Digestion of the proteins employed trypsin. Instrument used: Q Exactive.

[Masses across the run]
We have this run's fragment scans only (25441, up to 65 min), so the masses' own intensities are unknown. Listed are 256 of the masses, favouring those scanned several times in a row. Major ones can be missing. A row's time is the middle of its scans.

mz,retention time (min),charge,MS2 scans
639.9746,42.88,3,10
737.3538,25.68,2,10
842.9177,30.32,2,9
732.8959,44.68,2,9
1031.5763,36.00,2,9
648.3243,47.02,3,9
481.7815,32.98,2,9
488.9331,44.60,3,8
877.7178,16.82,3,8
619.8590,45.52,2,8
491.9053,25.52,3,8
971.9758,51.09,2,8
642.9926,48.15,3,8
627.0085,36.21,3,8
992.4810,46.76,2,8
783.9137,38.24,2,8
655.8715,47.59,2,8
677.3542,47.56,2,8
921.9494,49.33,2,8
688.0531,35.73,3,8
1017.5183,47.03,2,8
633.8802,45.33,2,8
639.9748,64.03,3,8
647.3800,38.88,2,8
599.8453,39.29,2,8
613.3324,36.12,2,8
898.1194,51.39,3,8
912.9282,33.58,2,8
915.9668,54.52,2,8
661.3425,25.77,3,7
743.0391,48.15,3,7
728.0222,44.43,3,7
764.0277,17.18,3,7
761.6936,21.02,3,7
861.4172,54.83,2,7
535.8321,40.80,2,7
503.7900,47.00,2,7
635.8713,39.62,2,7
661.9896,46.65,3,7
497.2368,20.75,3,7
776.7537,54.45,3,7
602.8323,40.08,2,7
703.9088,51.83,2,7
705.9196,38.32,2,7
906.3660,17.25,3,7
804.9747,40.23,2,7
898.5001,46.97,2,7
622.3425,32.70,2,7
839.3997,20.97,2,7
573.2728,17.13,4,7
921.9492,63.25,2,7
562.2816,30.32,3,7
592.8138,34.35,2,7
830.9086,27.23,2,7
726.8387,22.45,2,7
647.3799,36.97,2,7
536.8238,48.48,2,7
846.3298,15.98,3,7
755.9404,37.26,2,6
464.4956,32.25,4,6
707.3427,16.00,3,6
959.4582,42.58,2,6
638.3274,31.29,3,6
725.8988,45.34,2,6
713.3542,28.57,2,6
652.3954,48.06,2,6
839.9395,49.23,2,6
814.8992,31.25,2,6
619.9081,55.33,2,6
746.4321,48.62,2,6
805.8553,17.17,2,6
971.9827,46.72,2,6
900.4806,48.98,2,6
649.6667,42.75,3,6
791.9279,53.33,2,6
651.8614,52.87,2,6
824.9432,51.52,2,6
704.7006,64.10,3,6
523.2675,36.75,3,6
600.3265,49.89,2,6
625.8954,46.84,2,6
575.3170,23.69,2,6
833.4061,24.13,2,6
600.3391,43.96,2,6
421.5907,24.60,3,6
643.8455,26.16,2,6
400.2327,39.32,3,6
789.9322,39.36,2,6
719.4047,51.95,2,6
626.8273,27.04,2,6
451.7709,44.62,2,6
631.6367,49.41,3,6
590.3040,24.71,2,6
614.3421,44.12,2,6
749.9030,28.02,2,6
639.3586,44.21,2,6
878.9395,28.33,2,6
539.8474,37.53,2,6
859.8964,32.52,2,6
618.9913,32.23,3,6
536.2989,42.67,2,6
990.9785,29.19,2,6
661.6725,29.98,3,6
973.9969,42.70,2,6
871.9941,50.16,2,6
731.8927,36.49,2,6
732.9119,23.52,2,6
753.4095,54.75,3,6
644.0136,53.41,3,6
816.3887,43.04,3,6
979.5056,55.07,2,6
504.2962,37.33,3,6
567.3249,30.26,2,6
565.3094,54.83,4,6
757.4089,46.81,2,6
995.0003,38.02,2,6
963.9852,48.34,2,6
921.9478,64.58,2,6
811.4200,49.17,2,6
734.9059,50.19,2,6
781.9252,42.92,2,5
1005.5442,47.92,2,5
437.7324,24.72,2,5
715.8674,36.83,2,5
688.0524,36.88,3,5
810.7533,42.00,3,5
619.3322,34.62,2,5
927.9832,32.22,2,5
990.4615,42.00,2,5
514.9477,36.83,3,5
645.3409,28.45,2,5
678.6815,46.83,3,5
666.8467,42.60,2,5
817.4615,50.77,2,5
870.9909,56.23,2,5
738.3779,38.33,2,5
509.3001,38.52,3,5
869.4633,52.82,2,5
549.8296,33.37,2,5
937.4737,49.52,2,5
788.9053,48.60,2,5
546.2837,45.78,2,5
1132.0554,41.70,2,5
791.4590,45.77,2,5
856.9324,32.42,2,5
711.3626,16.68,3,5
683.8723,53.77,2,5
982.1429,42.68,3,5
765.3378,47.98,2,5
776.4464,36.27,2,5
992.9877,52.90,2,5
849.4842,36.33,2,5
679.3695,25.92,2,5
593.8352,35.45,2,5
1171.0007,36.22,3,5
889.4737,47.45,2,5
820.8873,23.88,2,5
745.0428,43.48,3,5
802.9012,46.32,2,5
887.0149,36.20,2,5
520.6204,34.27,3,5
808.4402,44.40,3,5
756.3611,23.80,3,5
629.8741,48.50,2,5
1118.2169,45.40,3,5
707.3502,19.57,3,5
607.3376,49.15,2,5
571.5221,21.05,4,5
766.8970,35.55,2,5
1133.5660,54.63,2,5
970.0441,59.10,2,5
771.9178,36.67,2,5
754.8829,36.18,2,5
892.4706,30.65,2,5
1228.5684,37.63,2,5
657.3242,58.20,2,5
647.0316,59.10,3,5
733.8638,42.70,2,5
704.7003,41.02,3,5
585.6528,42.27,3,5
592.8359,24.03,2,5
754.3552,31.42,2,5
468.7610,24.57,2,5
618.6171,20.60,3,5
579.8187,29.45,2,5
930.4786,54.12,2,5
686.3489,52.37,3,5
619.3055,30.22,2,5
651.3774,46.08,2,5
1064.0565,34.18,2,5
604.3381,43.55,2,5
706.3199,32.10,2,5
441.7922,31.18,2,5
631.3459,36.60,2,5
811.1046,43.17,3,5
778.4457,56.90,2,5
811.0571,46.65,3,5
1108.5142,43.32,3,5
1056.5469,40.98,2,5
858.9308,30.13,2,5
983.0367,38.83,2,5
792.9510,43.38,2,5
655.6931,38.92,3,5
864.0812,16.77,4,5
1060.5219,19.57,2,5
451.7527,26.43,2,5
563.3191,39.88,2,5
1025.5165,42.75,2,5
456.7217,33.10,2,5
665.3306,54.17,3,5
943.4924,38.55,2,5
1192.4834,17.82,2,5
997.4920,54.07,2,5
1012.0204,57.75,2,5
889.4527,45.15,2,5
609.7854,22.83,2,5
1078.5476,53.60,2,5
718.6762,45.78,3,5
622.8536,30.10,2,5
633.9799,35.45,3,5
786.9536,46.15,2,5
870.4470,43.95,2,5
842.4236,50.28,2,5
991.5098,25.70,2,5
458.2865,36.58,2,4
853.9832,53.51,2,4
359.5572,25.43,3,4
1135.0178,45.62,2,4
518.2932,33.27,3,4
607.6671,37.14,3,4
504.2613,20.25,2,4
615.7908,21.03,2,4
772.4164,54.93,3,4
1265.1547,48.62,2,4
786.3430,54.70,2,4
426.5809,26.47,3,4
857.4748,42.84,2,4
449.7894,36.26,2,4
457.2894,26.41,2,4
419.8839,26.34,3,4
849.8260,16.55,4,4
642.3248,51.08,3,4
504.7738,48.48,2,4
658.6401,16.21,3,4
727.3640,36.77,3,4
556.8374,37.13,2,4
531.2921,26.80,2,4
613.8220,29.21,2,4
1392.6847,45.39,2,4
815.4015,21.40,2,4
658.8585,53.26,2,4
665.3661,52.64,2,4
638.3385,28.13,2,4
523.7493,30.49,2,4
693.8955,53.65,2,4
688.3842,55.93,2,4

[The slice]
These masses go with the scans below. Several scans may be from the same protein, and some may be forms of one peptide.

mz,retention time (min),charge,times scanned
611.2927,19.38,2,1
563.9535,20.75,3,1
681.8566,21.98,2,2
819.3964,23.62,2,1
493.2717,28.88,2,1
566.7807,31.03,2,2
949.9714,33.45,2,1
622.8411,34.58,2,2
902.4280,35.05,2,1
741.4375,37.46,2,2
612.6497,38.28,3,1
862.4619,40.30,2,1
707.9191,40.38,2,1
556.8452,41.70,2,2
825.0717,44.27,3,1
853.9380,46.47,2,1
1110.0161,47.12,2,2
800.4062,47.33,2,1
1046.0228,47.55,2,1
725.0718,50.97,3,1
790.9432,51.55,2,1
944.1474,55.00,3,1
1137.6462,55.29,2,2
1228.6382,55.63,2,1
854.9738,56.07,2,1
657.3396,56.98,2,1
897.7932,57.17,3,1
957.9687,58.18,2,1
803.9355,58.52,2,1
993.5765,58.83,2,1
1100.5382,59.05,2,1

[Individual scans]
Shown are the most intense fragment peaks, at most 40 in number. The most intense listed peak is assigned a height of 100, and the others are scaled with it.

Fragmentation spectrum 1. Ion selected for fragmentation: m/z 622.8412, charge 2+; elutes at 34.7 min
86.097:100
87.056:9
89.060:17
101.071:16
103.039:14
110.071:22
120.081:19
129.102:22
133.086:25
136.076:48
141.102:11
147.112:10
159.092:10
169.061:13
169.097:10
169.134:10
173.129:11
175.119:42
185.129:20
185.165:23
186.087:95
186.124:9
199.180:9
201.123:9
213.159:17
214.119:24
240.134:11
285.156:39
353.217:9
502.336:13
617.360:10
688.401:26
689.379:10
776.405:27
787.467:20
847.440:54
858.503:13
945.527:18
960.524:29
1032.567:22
Interpretation: ANVLASSQLWR 99%
What each peak is: L/I immonium = 86.097, N immonium = 87.056, Q immonium = 101.071, W immonium = 159.092, b2-NH3 = 169.061, y1 = 175.119, int LA = 185.129, int VL-CO = 185.165, b2 = 186.087, int NV-CO = 186.124, int VL = 213.159, int NV = 214.119, b3 = 285.156, y5 = 689.379, y6 = 776.405, y7 = 847.440, y8 = 960.524

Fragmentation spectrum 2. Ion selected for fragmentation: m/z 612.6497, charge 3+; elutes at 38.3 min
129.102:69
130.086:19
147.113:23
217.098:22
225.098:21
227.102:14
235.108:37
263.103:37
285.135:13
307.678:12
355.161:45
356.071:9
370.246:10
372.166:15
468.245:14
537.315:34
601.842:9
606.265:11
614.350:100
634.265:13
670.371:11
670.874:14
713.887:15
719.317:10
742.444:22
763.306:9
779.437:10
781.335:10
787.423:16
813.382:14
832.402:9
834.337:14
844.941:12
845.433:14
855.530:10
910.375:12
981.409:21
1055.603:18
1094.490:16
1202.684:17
Interpretation: FDFSHFEAIKPEQIK 99%
What each peak is: y1-H2O = 129.102, y1-NH3 = 130.086, y1 = 147.113, int SH = 225.098, int PE = 227.102, a2 = 235.108, b2 = 263.103, int HF = 285.135, y5++ = 307.678, int PEQ = 355.161, y3-H2O = 370.246, int FSH = 372.166, int PEQI = 468.245, y10++ = 601.842, a5 = 606.265, y5 = 614.350, b5 = 634.265, y11++ = 670.371, y11++ 13C = 670.874, y12++ = 713.887, y6 = 742.444, b6 = 781.335, y13++ = 787.423, y14++ = 844.941, y7 = 855.530, b7 = 910.375, b8 = 981.409, y9 = 1055.603, b9 = 1094.490, y10 = 1202.684

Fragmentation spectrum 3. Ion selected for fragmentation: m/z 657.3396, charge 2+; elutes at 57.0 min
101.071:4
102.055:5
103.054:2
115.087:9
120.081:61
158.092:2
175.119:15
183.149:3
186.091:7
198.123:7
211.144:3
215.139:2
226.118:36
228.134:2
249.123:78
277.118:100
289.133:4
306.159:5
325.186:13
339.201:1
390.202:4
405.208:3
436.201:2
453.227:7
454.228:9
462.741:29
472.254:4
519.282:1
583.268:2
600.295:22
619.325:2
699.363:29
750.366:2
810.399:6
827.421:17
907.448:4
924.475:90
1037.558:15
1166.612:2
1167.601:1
Interpretation: FELPQVFFMR 99%
What each peak is: Q immonium = 101.071, E immonium = 102.055, F immonium = 120.081, y1-NH3 = 158.092, y1 = 175.119, int LP-CO = 183.149, int PQ-CO = 198.123, int LP = 211.144, int PQ = 226.118, int QV = 228.134, a2 = 249.123, b2 = 277.118, y2-NH3 = 289.133, y2 = 306.159, int PQV = 325.186, int LPQ = 339.201, b3 = 390.202, y3-NH3 = 436.201, y3 = 453.227, y7-NH3++ = 454.228, y7++ = 462.741, int PQVF = 472.254, y8++ = 519.282, y4-NH3 = 583.268, y4 = 600.295, int PQVFF = 619.325, y5 = 699.363, int PQVFFM = 750.366, y6-NH3 = 810.399, y6 = 827.421, y7-NH3 = 907.448, y7 = 924.475, y8 = 1037.558

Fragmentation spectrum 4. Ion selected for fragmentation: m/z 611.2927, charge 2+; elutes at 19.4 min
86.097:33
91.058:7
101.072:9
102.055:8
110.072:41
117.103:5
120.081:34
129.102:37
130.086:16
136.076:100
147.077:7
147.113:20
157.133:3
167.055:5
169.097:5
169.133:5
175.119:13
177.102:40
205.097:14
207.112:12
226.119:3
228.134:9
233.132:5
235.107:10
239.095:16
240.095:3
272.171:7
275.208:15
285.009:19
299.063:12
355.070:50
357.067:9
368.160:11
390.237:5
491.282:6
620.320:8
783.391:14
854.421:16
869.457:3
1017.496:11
Interpretation: GFYAYETDKK 99%
What each peak is: E immonium = 102.055, F immonium = 120.081, y1-H2O = 129.102, y1-NH3 = 130.086, Y immonium = 136.076, y1 = 147.113, a2 = 177.102, b2 = 205.097, int YA-CO = 207.112, int YA = 235.107, y2 = 275.208, b3 = 368.160, y3 = 390.237, y4 = 491.282, y5 = 620.320, y6 = 783.391, y7 = 854.421, y8 = 1017.496

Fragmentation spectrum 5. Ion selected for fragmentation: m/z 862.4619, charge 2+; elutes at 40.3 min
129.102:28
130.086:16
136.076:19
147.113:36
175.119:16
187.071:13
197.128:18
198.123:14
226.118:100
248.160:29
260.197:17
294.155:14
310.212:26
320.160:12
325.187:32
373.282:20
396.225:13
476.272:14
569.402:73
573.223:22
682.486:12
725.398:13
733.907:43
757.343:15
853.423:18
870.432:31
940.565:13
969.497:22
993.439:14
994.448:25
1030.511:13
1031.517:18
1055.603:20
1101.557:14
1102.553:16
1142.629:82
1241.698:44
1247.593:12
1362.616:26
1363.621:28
Interpretation: ADAPQVSDEELPVLLK 50%; ADAPQVSDEELPVLIK 50%
Mass alone cannot separate the I and L versions.
What each peak is for the first candidate: y1-H2O = 129.102, y1-NH3 = 130.086, y1 = 147.113, b2 = 187.071, y2 = 260.197, int LPV = 310.212, int PQV = 325.187, y3 = 373.282, int APQV = 396.225, y5 = 569.402, y6 = 682.486, y13-NH3++ = 725.398, y13++ = 733.907, y8 = 940.565, y9 = 1055.603, y10 = 1142.629, y11 = 1241.698

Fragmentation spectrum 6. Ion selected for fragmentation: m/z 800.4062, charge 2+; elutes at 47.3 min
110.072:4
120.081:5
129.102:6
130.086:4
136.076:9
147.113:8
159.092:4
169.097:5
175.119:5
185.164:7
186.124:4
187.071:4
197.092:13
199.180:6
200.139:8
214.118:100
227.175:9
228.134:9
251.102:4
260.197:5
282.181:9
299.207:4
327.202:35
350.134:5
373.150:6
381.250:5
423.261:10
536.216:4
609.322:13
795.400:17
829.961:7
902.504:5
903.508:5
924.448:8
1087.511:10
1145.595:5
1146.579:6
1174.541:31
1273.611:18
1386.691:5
Interpretation: VNIVSYEWGEYIK 99%
What each peak is: y1-H2O = 129.102, y1-NH3 = 130.086, Y immonium = 136.076, y1 = 147.113, W immonium = 159.092, a2 = 186.124, int GE = 187.071, b2-NH3 = 197.092, int NI-CO = 200.139, b2 = 214.118, int NI = 228.134, int SY = 251.102, y2 = 260.197, a3 = 299.207, b3 = 327.202, int GEY = 350.134, int EWG = 373.150, y3 = 423.261, int YEWG = 536.216, y5 = 609.322, y6 = 795.400, y7 = 924.448, y8 = 1087.511, y9 = 1174.541, y10 = 1273.611, y11 = 1386.691

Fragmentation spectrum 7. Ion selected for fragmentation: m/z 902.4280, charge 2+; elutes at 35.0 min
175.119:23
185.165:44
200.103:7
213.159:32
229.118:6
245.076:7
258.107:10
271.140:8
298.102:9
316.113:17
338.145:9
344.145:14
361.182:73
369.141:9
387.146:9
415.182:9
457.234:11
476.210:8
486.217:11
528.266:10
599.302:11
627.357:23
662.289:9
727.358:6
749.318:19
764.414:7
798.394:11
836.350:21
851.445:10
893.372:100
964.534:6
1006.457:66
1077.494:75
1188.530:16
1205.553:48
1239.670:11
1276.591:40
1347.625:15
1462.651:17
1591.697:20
Interpretation: IVEDAAQALGSSWDGER 99%
What each peak is: y1 = 175.119, a2 = 185.165, int AQ = 200.103, b2 = 213.159, int VE = 229.118, int ED = 245.076, int DAA = 258.107, int AAQ = 271.140, int EDA-H2O = 298.102, int EDA = 316.113, int VED = 344.145, y3 = 361.182, int VEDA = 415.182, y4 = 476.210, b5 = 528.266, b6 = 599.302, y5 = 662.289, b7 = 727.358, y6 = 749.318, b8 = 798.394, y7 = 836.350, y8 = 893.372, y9 = 1006.457, y10 = 1077.494, y11-NH3 = 1188.530, y11 = 1205.553, y12 = 1276.591, y13 = 1347.625, y14 = 1462.651, y15 = 1591.697

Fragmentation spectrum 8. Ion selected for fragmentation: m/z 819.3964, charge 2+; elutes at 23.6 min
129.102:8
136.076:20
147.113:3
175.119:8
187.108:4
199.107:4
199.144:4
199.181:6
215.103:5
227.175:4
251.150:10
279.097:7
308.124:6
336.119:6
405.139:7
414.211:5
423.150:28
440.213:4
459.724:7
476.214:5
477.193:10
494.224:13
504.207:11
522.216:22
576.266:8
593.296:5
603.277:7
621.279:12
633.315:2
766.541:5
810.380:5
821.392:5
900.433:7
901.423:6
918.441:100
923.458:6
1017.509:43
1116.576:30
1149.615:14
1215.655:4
Interpretation: SGYDVVVPSTHYASR 99%
What each peak is: Y immonium = 136.076, y1 = 175.119, int DV-CO = 187.108, int VV = 199.144, int DV = 215.103, int YD = 279.097, b3 = 308.124, int GYD = 336.119, b4-H2O = 405.139, b4 = 423.150, y8++ = 459.724, a5 = 494.224, b5-H2O = 504.207, b5 = 522.216, a6 = 593.296, b6-H2O = 603.277, b6 = 621.279, y5 = 633.315, prec-H2O++ = 810.380, y7 = 821.392, y8-H2O = 900.433, y8-NH3 = 901.423, y8 = 918.441, y9 = 1017.509, y10 = 1116.576, y11 = 1215.655

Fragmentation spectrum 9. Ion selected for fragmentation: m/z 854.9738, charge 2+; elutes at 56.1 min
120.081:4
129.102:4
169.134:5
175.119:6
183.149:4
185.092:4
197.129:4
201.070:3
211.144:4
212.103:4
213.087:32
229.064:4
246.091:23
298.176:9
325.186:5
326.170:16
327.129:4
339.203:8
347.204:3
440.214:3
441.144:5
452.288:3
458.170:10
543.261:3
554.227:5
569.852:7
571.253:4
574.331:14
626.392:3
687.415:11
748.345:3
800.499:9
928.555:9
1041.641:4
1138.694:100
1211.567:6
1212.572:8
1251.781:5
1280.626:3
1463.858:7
Interpretation: MNPDIPLQLLGGITAR 99%
What each peak is: y1 = 175.119, int IP-CO = 183.149, int PD-CO = 185.092, int IP = 211.144, int NP = 212.103, int PD = 213.087, b2-NH3 = 229.064, b2 = 246.091, int PDI = 326.170, int NPD = 327.129, int PLQ = 339.203, y3 = 347.204, int NPDI = 440.214, b4-NH3 = 441.144, int IPLQ = 452.288, b4 = 458.170, a5 = 543.261, b5-NH3 = 554.227, y11++ = 569.852, b5 = 571.253, y6 = 574.331, y12++ = 626.392, y7 = 687.415, y8 = 800.499, y9 = 928.555, y10 = 1041.641, y11 = 1138.694, y12 = 1251.781, y14 = 1463.858

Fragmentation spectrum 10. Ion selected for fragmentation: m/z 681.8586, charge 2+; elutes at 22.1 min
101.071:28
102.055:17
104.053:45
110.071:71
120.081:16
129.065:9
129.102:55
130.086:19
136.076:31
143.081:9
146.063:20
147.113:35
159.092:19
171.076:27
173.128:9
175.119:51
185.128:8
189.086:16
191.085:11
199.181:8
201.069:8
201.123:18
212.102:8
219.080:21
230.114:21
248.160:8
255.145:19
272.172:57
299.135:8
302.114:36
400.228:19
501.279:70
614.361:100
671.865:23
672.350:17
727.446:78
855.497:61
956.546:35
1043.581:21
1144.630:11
Interpretation: MSTSTQIITQPR 99%
What each peak is: Q immonium = 101.071, M immonium = 104.053, int ST-H2O = 171.076, y1 = 175.119, int ST = 189.086, a2 = 191.085, b2-H2O = 201.069, int TQ-H2O = 212.102, b2 = 219.080, int TQ = 230.114, y2-NH3 = 255.145, y2 = 272.172, b3-H2O = 302.114, y3 = 400.228, y4 = 501.279, y5 = 614.361, y6 = 727.446, y7 = 855.497, y8 = 956.546, y9 = 1043.581, y10 = 1144.630

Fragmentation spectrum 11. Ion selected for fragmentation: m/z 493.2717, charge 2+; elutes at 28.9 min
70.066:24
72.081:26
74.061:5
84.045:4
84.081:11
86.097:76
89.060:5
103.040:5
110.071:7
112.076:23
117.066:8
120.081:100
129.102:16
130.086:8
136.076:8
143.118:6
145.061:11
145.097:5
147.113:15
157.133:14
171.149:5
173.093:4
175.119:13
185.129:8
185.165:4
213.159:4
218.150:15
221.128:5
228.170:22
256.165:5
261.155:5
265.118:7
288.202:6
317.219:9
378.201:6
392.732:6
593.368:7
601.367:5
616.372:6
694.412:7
Interpretation: SGFTYLVAK 99%
What each peak is: V immonium = 72.081, T immonium = 74.061, K-NH3 immonium = 84.081, L/I immonium = 86.097, a2 = 117.066, F immonium = 120.081, y1-H2O = 129.102, y1-NH3 = 130.086, Y immonium = 136.076, b2 = 145.061, y1 = 147.113, int LV-CO = 185.165, int LV = 213.159, y2 = 218.150, int TY = 265.118, y3 = 317.219, int TYL = 378.201, y5 = 593.368, y6 = 694.412

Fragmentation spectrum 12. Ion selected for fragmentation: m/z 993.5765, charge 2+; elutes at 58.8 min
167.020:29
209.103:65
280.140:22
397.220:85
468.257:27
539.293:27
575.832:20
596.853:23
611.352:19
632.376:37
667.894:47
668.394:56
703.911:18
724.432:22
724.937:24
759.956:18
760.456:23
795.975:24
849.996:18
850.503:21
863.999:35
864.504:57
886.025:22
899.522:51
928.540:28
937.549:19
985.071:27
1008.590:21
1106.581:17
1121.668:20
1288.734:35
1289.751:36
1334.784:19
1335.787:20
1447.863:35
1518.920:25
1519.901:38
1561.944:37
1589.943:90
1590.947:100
Interpretation: RKPEELALAIAAAIAAHAGL 99%
What each peak is: int AH = 209.103, int AAH = 280.140, y4 = 397.220, y5 = 468.257, y6 = 539.293, b11++ = 596.853, b12++ = 632.376, b13++ = 667.894, b13++ 13C = 668.394, b14++ = 724.432, b14++ 13C = 724.937, b15++ = 759.956, b15++ 13C = 760.456, b17++ = 863.999, b17++ 13C = 864.504, b18++ = 899.522, b8 = 937.549, prec-NH3++ = 985.071, b9 = 1008.590, b10 = 1121.668, b13 = 1334.784, b13 13C = 1335.787, b14 = 1447.863, a16 = 1561.944, b16 = 1589.943, b16 13C = 1590.947

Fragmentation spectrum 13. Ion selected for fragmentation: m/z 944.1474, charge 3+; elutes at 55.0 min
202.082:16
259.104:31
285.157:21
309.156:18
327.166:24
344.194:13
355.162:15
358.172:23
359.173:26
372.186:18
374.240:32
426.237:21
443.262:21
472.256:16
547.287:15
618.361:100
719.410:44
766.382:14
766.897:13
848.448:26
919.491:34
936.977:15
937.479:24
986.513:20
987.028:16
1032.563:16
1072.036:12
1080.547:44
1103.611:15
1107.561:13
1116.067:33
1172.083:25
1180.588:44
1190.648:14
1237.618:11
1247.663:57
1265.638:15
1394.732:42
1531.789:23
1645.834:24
Interpretation: VSNGLEAGMVNINHFGSALAETPFGGIK 99%
What each peak is: int SN = 202.082, int SNG = 259.104, int NGL = 285.157, b4 = 358.172, int AGMV = 359.173, int SNGL = 372.186, y4 = 374.240, int PFGGI = 472.256, y6 = 618.361, y7 = 719.410, y8 = 848.448, y9 = 919.491, y18++ = 936.977, y18++ 13C = 937.479, y19++ = 986.513, y10 = 1032.563, y21-NH3++ = 1072.036, y21++ = 1080.547, y11 = 1103.611, y22-NH3++ = 1107.561, y22++ = 1116.067, y23-NH3++ = 1172.083, y23++ = 1180.588, y12 = 1190.648, y13 = 1247.663, y25++ = 1265.638, y14 = 1394.732, y15 = 1531.789, y16 = 1645.834

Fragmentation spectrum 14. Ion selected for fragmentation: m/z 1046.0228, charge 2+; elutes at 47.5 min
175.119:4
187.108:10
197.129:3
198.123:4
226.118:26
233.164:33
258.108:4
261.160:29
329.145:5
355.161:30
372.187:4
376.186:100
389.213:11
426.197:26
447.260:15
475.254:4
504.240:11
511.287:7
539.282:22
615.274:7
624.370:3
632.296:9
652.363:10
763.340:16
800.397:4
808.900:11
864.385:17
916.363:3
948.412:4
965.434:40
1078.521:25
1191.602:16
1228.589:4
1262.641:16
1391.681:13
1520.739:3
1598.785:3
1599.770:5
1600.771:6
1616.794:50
Interpretation: FLDVPQEALITTMQDNQK 99%
What each peak is: int VP = 197.129, int PQ-CO = 198.123, int PQ = 226.118, a2 = 233.164, int QE = 258.108, b2 = 261.160, int QEA = 329.145, int PQE = 355.161, y3-NH3 = 372.187, b3 = 376.186, y3 = 389.213, int PQEA = 426.197, a4 = 447.260, b4 = 475.254, y4 = 504.240, int PQEAL = 539.282, y5-NH3 = 615.274, y5 = 632.296, int PQEALI = 652.363, y6 = 763.340, y14++ = 808.900, y7 = 864.385, y8-NH3 = 948.412, y8 = 965.434, y9 = 1078.521, y10 = 1191.602, y11 = 1262.641, y12 = 1391.681, y14-H2O = 1598.785, y14-NH3 = 1599.770, y14-NH3 13C = 1600.771, y14 = 1616.794

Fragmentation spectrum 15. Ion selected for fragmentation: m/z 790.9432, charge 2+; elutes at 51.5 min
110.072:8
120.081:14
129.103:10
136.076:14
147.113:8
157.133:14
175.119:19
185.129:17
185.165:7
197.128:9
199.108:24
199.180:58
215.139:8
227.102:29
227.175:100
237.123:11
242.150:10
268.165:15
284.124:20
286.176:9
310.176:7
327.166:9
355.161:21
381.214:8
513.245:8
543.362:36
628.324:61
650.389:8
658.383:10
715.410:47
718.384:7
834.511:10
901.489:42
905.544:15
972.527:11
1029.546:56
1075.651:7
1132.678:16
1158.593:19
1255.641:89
Interpretation: LLVPEGAWGDALLAR 99%
What each peak is: y1 = 175.119, int VP = 197.128, int PE-CO = 199.108, a2 = 199.180, int PE = 227.102, b2 = 227.175, int PEG = 284.124, int PEGA = 355.161, y5 = 543.362, y12++ = 628.324, y6 = 658.383, y7 = 715.410, y8 = 901.489, y9 = 972.527, y10 = 1029.546, y11 = 1158.593, y12 = 1255.641
Another precursor seems to contribute: ALTYGGLAALGVIAYK [z=2] - y1 = 147.113, b2 = 185.129, b3 = 286.176, y2 = 310.176, y3 = 381.214, y6 = 650.389, y8 = 834.511, y9 = 905.544, y11 = 1075.651, y12 = 1132.678

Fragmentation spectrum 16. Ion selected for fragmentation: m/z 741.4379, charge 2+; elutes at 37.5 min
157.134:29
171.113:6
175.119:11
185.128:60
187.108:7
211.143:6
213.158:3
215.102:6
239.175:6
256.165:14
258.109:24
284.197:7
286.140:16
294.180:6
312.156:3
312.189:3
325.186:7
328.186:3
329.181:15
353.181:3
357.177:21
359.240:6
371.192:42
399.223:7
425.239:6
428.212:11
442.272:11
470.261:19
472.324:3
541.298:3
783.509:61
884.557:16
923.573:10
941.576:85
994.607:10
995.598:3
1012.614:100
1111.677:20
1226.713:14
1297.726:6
Interpretation: LAADVAGTPTIILAR 99%
What each peak is: a2 = 157.134, int VA = 171.113, y1 = 175.119, b2 = 185.128, int DV-CO = 187.108, int DV = 215.102, b3 = 256.165, int AAD = 258.109, int ADV = 286.140, int VAGT = 329.181, b4-H2O = 353.181, int AADV = 357.177, y3 = 359.240, b4 = 371.192, b5 = 470.261, y4 = 472.324, b6 = 541.298, y7 = 783.509, y8 = 884.557, y9-H2O = 923.573, y9 = 941.576, y10-H2O = 994.607, y10 = 1012.614, y11 = 1111.677, y12 = 1226.713

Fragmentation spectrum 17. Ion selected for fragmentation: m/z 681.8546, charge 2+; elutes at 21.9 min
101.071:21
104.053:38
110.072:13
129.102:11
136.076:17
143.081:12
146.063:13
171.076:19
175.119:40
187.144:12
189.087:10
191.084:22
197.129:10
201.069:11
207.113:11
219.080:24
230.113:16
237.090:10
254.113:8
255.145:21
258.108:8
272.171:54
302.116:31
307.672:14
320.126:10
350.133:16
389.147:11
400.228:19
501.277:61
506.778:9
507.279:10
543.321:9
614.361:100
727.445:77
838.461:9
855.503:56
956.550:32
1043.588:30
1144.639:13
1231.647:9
Same precursor as scan 10 and at about the same time. Shared peaks include that scan's y3, y4, y5, y6, y7, y8, y9 and y10.
Interpretation: MSTSTQIITQPR 99%
What each peak is: Q immonium = 101.071, M immonium = 104.053, int ST-H2O = 171.076, y1 = 175.119, int ST = 189.087, a2 = 191.084, b2-H2O = 201.069, b2 = 219.080, int TQ = 230.113, y2-NH3 = 255.145, y2 = 272.171, b3-H2O = 302.116, b3 = 320.126, b4-H2O = 389.147, y3 = 400.228, y4 = 501.277, y5 = 614.361, y6 = 727.445, y7 = 855.503, y8 = 956.550, y9 = 1043.588, y10 = 1144.639

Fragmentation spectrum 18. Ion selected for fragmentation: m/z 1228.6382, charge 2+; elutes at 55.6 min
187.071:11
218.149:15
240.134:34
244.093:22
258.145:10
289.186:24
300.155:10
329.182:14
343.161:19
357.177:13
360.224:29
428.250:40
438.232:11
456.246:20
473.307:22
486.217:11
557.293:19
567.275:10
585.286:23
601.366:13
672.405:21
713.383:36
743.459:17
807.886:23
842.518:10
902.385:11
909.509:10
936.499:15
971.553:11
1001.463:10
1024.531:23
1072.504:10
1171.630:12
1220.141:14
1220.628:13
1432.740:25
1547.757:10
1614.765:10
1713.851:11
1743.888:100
Interpretation: VGEGIEKPVDNFAEEVAAQLAAAK 99%
What each peak is: int GE = 187.071, y2 = 218.149, int GEG = 244.093, a3 = 258.145, y3 = 289.186, int EGI = 300.155, b4 = 343.161, int GEGI = 357.177, y4 = 360.224, a5 = 428.250, b5-H2O = 438.232, b5 = 456.246, y5 = 473.307, a6 = 557.293, b6-H2O = 567.275, b6 = 585.286, y6 = 601.366, y7 = 672.405, b7 = 713.383, b15++ = 807.886, b9 = 909.509, y18++ = 936.499, y10 = 971.553, b10 = 1024.531, y12 = 1171.630, y14 = 1432.740, y15 = 1547.757, b15 = 1614.765, y17 = 1743.888

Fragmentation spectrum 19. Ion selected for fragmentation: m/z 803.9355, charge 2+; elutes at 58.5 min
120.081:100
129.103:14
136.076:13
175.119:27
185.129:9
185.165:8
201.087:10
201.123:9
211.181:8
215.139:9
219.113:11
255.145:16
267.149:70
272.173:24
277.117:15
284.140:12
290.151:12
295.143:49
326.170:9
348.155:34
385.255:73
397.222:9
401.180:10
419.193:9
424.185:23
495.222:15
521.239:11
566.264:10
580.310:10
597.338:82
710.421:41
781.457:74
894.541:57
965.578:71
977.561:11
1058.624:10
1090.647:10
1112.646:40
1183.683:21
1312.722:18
Interpretation: FFEAFALALPDLPR 99%
What each peak is: F immonium = 120.081, y1 = 175.119, int AL = 185.129, int EA = 201.087, int AF = 219.113, y2-NH3 = 255.145, a2 = 267.149, y2 = 272.173, int FE = 277.117, int AFA = 290.151, b2 = 295.143, int LPD = 326.170, int FEA = 348.155, y3 = 385.255, int EAFA = 419.193, b3 = 424.185, b4 = 495.222, y5-NH3 = 580.310, y5 = 597.338, y6 = 710.421, y7 = 781.457, y8 = 894.541, y9 = 965.578, y10 = 1112.646, y11 = 1183.683, y12 = 1312.722

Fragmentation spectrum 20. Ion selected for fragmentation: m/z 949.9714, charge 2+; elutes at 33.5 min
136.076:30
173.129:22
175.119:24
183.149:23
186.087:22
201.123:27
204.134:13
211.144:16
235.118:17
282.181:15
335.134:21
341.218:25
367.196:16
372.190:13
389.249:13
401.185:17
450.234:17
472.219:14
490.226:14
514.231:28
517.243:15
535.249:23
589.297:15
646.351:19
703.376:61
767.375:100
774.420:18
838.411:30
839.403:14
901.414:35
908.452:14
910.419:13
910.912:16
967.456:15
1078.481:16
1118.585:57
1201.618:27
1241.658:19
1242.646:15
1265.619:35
Interpretation: SLGNYVGIQEAPGVM(+15.99)YGK 99%
What each peak is: Y immonium = 136.076, a2 = 173.129, b2 = 201.123, y2 = 204.134, int GNY = 335.134, y3 = 367.196, b4 = 372.190, int PGVM(+15.99) = 401.185, y4-CH4SO = 450.234, y4 = 514.231, b5-H2O = 517.243, b5 = 535.249, y7-CH4SO = 703.376, y7 = 767.375, y8 = 838.411, y9 = 967.456, y10-NH3 = 1078.481, y12-CH4SO = 1201.618, y12 = 1265.619

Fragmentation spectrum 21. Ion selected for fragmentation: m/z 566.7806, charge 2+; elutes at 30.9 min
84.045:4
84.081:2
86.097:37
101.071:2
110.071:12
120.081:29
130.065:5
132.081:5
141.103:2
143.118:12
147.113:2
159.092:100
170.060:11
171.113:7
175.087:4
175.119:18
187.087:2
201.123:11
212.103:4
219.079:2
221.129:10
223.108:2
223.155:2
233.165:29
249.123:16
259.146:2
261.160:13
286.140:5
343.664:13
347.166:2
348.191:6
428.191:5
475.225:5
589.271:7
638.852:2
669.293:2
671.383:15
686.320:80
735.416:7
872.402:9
Interpretation: LFWPNQGDR 99%
What each peak is: Q-NH3 immonium = 84.045, L/I immonium = 86.097, Q immonium = 101.071, F immonium = 120.081, W immonium = 159.092, y1 = 175.119, int PN = 212.103, a2 = 233.165, b2 = 261.160, y6++ = 343.664, y3 = 347.166, y7-NH3++ = 428.191, y4 = 475.225, y5 = 589.271, y6-NH3 = 669.293, y6 = 686.320, y7 = 872.402

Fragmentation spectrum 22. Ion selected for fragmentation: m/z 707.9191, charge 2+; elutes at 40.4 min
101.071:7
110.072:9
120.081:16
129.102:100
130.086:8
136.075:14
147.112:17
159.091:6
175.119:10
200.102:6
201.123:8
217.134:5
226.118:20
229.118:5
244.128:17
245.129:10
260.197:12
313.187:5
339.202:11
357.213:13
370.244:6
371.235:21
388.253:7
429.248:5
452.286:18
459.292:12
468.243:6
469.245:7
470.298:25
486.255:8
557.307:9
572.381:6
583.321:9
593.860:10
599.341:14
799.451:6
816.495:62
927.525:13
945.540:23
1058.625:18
Interpretation: LDKLEPFLAQLK 99%
What each peak is: Q immonium = 101.071, F immonium = 120.081, y1-H2O = 129.102, y1-NH3 = 130.086, y1 = 147.112, int AQ = 200.102, a2 = 201.123, int PF-CO = 217.134, b2 = 229.118, int DK = 244.128, int PF = 245.129, y2 = 260.197, int LAQ = 313.187, b3-H2O = 339.202, b3 = 357.213, y3-H2O = 370.244, y3 = 388.253, int PFLA = 429.248, b4-H2O = 452.286, y4 = 459.292, b4 = 470.298, int DKLE = 486.255, int PFLAQ = 557.307, y5 = 572.381, y10++ = 593.860, b5 = 599.341, y7 = 816.495, y8-H2O = 927.525, y8 = 945.540, y9 = 1058.625

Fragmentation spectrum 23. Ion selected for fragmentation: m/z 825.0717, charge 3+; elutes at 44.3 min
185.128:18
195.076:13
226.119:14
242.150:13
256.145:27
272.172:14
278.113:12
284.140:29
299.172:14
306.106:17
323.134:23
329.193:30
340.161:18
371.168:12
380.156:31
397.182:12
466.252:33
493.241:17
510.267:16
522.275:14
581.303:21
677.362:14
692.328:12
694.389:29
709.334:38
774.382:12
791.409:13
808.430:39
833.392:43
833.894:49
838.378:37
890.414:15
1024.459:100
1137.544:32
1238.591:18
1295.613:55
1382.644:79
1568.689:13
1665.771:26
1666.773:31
Interpretation: NPQGLALNPWSGTIWENEHGPR 99%
What each peak is: int LA = 185.128, b2-NH3 = 195.076, int PQ = 226.119, int GLA = 242.150, int PW-CO = 256.145, y2 = 272.172, int PW = 284.140, int QGL = 299.172, b3-NH3 = 323.134, y3 = 329.193, b3 = 340.161, b4-NH3 = 380.156, b4 = 397.182, y4 = 466.252, b5-NH3 = 493.241, b5 = 510.267, b6 = 581.303, b7-NH3 = 677.362, b7 = 694.389, y6 = 709.334, b8-NH3 = 791.409, b8 = 808.430, y14++ = 833.392, y14++ 13C = 833.894, y7 = 838.378, y15++ = 890.414, y8 = 1024.459, y9 = 1137.544, y10 = 1238.591, y11 = 1295.613, y12 = 1382.644, y14 = 1665.771, y14 13C = 1666.773

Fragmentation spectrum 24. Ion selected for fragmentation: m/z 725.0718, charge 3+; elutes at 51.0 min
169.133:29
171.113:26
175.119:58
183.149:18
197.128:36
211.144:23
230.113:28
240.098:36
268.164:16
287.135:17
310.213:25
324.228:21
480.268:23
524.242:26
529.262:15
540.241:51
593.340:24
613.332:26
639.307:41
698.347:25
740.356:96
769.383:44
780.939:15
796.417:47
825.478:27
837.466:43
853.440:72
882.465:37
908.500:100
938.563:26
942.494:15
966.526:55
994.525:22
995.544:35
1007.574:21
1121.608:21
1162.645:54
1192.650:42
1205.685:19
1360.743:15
Interpretation: VLREDIVIFEGELESLRR 90%
What each peak is: y1 = 175.119, y8++ = 480.268, b5 = 613.332, y13++ = 780.939, b7 = 825.478, b8 = 938.563, y8-NH3 = 942.494
Another precursor seems to contribute: EQANVALMFLTGR [z=2] - y5 = 593.340, y7 = 837.466, y8 = 908.500, y9 = 1007.574, y10 = 1121.608, y11 = 1192.650

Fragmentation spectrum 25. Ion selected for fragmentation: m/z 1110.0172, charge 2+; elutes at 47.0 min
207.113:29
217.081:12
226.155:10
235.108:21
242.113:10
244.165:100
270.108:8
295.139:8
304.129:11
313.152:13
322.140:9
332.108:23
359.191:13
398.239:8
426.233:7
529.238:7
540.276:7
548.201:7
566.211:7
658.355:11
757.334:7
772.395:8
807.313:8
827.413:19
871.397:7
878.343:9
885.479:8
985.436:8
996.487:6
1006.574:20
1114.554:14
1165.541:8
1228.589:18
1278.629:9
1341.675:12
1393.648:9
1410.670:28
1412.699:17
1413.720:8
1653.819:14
Interpretation: SFSEDPGSALNGGDLNWIDPK 99%
What each peak is: a2 = 207.113, int SE = 217.081, y2-H2O = 226.155, b2 = 235.108, int PGS = 242.113, y2 = 244.165, int DPG = 270.108, b3-H2O = 304.129, int PGSA = 313.152, b3 = 322.140, int SED = 332.108, y3 = 359.191, int PGSAL = 426.233, int DLNW = 529.238, int PGSALN = 540.276, b5-H2O = 548.201, b5 = 566.211, y5 = 658.355, y6 = 772.395, b8 = 807.313, y16++ = 827.413, b9 = 878.343, y7 = 885.479, y10 = 1114.554, y11 = 1228.589, y12 = 1341.675, y13 = 1412.699, y16 = 1653.819

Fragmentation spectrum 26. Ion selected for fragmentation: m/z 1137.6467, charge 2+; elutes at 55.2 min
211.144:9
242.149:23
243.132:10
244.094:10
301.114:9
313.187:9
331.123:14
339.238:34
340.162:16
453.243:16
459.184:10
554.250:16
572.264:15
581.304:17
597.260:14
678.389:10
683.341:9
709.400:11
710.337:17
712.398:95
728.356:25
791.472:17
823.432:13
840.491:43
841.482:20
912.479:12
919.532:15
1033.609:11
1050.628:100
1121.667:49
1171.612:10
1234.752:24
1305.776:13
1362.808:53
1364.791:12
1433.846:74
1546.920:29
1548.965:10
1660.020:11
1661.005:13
Interpretation: GVSAGDQLIAGALAPIKPGNALQL 90%
What each peak is: int PI = 211.144, y2-H2O = 242.149, y2-NH3 = 243.132, int DQ = 244.094, int GDQ = 301.114, int ALQ = 313.187, int SAGD = 331.123, int PIK = 339.238, int PGNA = 340.162, int PGNAL = 453.243, int PGNALQ = 581.304, b7-H2O = 597.260, y7 = 712.398, b8 = 728.356, b9-H2O = 823.432, y8 = 840.491, b10 = 912.479, y10-NH3 = 1033.609, y10 = 1050.628, y11 = 1121.667, y12 = 1234.752, y13 = 1305.776, y14 = 1362.808, y15 = 1433.846, y16 = 1546.920, y17 = 1660.020

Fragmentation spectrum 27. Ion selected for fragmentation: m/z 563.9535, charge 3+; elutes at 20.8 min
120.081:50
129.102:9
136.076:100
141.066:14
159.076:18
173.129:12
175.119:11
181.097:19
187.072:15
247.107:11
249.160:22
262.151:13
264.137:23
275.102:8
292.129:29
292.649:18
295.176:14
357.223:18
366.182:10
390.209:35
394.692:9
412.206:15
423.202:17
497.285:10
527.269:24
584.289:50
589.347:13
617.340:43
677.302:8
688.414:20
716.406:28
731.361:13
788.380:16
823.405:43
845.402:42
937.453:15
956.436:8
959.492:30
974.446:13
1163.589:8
Interpretation: SLRPYVEGGFGHQSR 99%
What each peak is: F immonium = 120.081, Y immonium = 136.076, int EG-CO = 159.076, a2 = 173.129, y1 = 175.119, int EG = 187.072, y2 = 262.151, y4++ = 264.137, y5++ = 292.649, b3 = 357.223, y6++ = 366.182, y3 = 390.209, y7++ = 394.692, y8++ = 423.202, y4 = 527.269, y5 = 584.289, a5 = 589.347, b5 = 617.340, a6 = 688.414, b6 = 716.406, y6 = 731.361, y7 = 788.380, y8 = 845.402, y9-H2O = 956.436, b9 = 959.492, y9 = 974.446, b11 = 1163.589

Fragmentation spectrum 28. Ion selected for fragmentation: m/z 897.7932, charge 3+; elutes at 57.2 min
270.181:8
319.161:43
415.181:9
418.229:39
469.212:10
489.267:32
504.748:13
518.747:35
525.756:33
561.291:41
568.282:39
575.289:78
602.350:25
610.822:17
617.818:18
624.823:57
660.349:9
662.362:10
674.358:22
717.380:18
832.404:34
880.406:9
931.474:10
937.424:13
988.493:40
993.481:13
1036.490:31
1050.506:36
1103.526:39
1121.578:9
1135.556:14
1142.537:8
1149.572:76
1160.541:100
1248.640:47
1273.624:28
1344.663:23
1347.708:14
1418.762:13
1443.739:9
Interpretation: LPSGLGHEMAGVVVALGDGVDDLAVGDK 99%
What each peak is: a3 = 270.181, y3 = 319.161, int DDLA = 415.181, y4 = 418.229, y5 = 489.267, b11++ = 525.756, b12++ = 575.289, y6 = 602.350, b13++ = 624.823, b7 = 662.362, b14++ = 674.358, y7 = 717.380, y8 = 832.404, y9 = 931.474, y10 = 988.493, b10 = 993.481, b11 = 1050.506, y11 = 1103.526, a12 = 1121.578, y12-H2O = 1142.537, b12 = 1149.572, y12 = 1160.541, b13 = 1248.640, y13 = 1273.624, y14 = 1344.663, b14 = 1347.708, y15 = 1443.739

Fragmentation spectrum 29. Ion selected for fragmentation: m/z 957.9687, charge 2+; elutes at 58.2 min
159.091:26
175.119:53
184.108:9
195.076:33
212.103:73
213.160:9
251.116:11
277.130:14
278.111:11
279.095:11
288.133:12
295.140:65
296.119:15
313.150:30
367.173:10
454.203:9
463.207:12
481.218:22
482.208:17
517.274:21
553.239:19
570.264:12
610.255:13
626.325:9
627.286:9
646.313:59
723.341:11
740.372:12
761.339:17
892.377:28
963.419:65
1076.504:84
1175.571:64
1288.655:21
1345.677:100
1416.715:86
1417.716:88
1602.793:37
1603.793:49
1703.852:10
Interpretation: NPTWAGLVLAMDELNDR 99%
What each peak is: W immonium = 159.091, y1 = 175.119, a2 = 184.108, b2-NH3 = 195.076, b2 = 212.103, int LV = 213.160, int TW = 288.133, b3-H2O = 295.140, b3 = 313.150, b4-H2O = 481.218, y4 = 517.274, b5-NH3 = 553.239, b5 = 570.264, int PTWAGL = 626.325, b6 = 627.286, y5 = 646.313, b7-NH3 = 723.341, b7 = 740.372, y6 = 761.339, y7 = 892.377, y8 = 963.419, y9 = 1076.504, y10 = 1175.571, y11 = 1288.655, y12 = 1345.677, y13 = 1416.715, y13 13C = 1417.716, y14 = 1602.793, y14 13C = 1603.793, y15 = 1703.852

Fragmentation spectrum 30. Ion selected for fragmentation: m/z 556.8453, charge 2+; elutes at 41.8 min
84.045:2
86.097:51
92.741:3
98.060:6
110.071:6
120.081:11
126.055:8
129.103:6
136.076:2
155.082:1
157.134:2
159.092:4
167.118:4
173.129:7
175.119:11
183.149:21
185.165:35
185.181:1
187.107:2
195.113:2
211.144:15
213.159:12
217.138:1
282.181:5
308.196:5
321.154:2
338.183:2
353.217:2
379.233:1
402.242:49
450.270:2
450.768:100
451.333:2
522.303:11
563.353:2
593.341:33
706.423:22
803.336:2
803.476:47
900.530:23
Interpretation: VLPPLAAIYR 99%
What each peak is: L/I immonium = 86.097, Y immonium = 136.076, int PP-CO = 167.118, y1 = 175.119, int LP-CO = 183.149, a2 = 185.165, int PP = 195.113, int LP = 211.144, b2 = 213.159, int PLA = 282.181, int LPP = 308.196, y2-NH3 = 321.154, y2 = 338.183, int PLAA = 353.217, int PPLA = 379.233, y7++ = 402.242, int PPLAA = 450.270, y8++ = 450.768, y4 = 522.303, int PPLAAI = 563.353, y5 = 593.341, y6 = 706.423, y7 = 803.476, y8 = 900.530

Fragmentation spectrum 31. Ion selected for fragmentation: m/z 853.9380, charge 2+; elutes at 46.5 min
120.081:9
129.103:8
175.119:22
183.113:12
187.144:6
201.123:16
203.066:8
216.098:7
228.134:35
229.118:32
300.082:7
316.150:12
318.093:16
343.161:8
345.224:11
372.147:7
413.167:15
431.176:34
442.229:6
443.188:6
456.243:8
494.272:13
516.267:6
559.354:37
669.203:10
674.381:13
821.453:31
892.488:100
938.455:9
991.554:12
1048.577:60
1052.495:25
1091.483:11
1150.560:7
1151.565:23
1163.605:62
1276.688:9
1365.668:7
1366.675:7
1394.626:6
Interpretation: LDSDLDGVAFDTLAVR 90%
What each peak is: F immonium = 120.081, y1 = 175.119, a2 = 201.123, int DS = 203.066, int GVA = 228.134, b2 = 229.118, int DSD-H2O = 300.082, b3 = 316.150, int DSD = 318.093, int DGVA = 343.161, y3 = 345.224, b4-H2O = 413.167, b4 = 431.176, y5 = 559.354, y6 = 674.381, y7 = 821.453, y8 = 892.488, y9 = 991.554, y10 = 1048.577, y11 = 1163.605, y12 = 1276.688

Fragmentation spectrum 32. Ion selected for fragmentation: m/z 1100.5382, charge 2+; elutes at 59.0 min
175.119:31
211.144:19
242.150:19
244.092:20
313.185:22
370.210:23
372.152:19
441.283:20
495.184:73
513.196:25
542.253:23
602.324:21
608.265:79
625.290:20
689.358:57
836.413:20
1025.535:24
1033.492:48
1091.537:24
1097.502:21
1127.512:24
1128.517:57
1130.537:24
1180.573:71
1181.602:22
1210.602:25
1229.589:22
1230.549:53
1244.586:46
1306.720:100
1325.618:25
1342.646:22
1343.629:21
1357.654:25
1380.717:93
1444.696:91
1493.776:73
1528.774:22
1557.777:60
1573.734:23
Interpretation: QNEGTILSLFNM(+15.99)FSGGALER 99%
What each peak is: y1 = 175.119, int GAL = 242.150, b3 = 372.152, b5-NH3 = 513.196, y6 = 602.324, b6-H2O = 625.290, y7 = 689.358, y8 = 836.413, prec-H2O++ = 1091.537, y10 = 1097.502, y11-CH4SO = 1180.573, y11 = 1244.586, y12 = 1357.654, y13 = 1444.696, y14-CH4SO = 1493.776, y14 = 1557.777

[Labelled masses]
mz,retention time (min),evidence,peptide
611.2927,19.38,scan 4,GFYAYETDKK
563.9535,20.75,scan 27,SLRPYVEGGFGHQSR
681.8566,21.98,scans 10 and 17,MSTSTQIITQPR
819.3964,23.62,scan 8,SGYDVVVPSTHYASR
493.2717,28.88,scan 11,SGFTYLVAK
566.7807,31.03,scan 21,LFWPNQGDR
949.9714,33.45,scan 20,SLGNYVGIQEAPGVM(+15.99)YGK
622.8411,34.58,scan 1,ANVLASSQLWR
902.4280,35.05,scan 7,IVEDAAQALGSSWDGER
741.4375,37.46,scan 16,LAADVAGTPTIILAR
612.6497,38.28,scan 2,FDFSHFEAIKPEQIK
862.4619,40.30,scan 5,ADAPQVSDEELPVLLK (I or L uncertain)
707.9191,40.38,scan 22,LDKLEPFLAQLK
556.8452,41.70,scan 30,VLPPLAAIYR
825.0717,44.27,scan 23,NPQGLALNPWSGTIWENEHGPR
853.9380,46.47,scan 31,LDSDLDGVAFDTLAVR
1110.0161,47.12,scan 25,SFSEDPGSALNGGDLNWIDPK
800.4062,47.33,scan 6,VNIVSYEWGEYIK
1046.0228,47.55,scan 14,FLDVPQEALITTMQDNQK
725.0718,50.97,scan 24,VLREDIVIFEGELESLRR
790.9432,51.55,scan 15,LLVPEGAWGDALLAR
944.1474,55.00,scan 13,VSNGLEAGMVNINHFGSALAETPFGGIK
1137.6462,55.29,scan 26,GVSAGDQLIAGALAPIKPGNALQL
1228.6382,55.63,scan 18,VGEGIEKPVDNFAEEVAAQLAAAK
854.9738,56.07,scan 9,MNPDIPLQLLGGITAR
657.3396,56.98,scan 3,FELPQVFFMR
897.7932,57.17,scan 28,LPSGLGHEMAGVVVALGDGVDDLAVGDK
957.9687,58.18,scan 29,NPTWAGLVLAMDELNDR
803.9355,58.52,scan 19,FFEAFALALPDLPR
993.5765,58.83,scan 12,RKPEELALAIAAAIAAHAGL
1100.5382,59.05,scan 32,QNEGTILSLFNM(+15.99)FSGGALER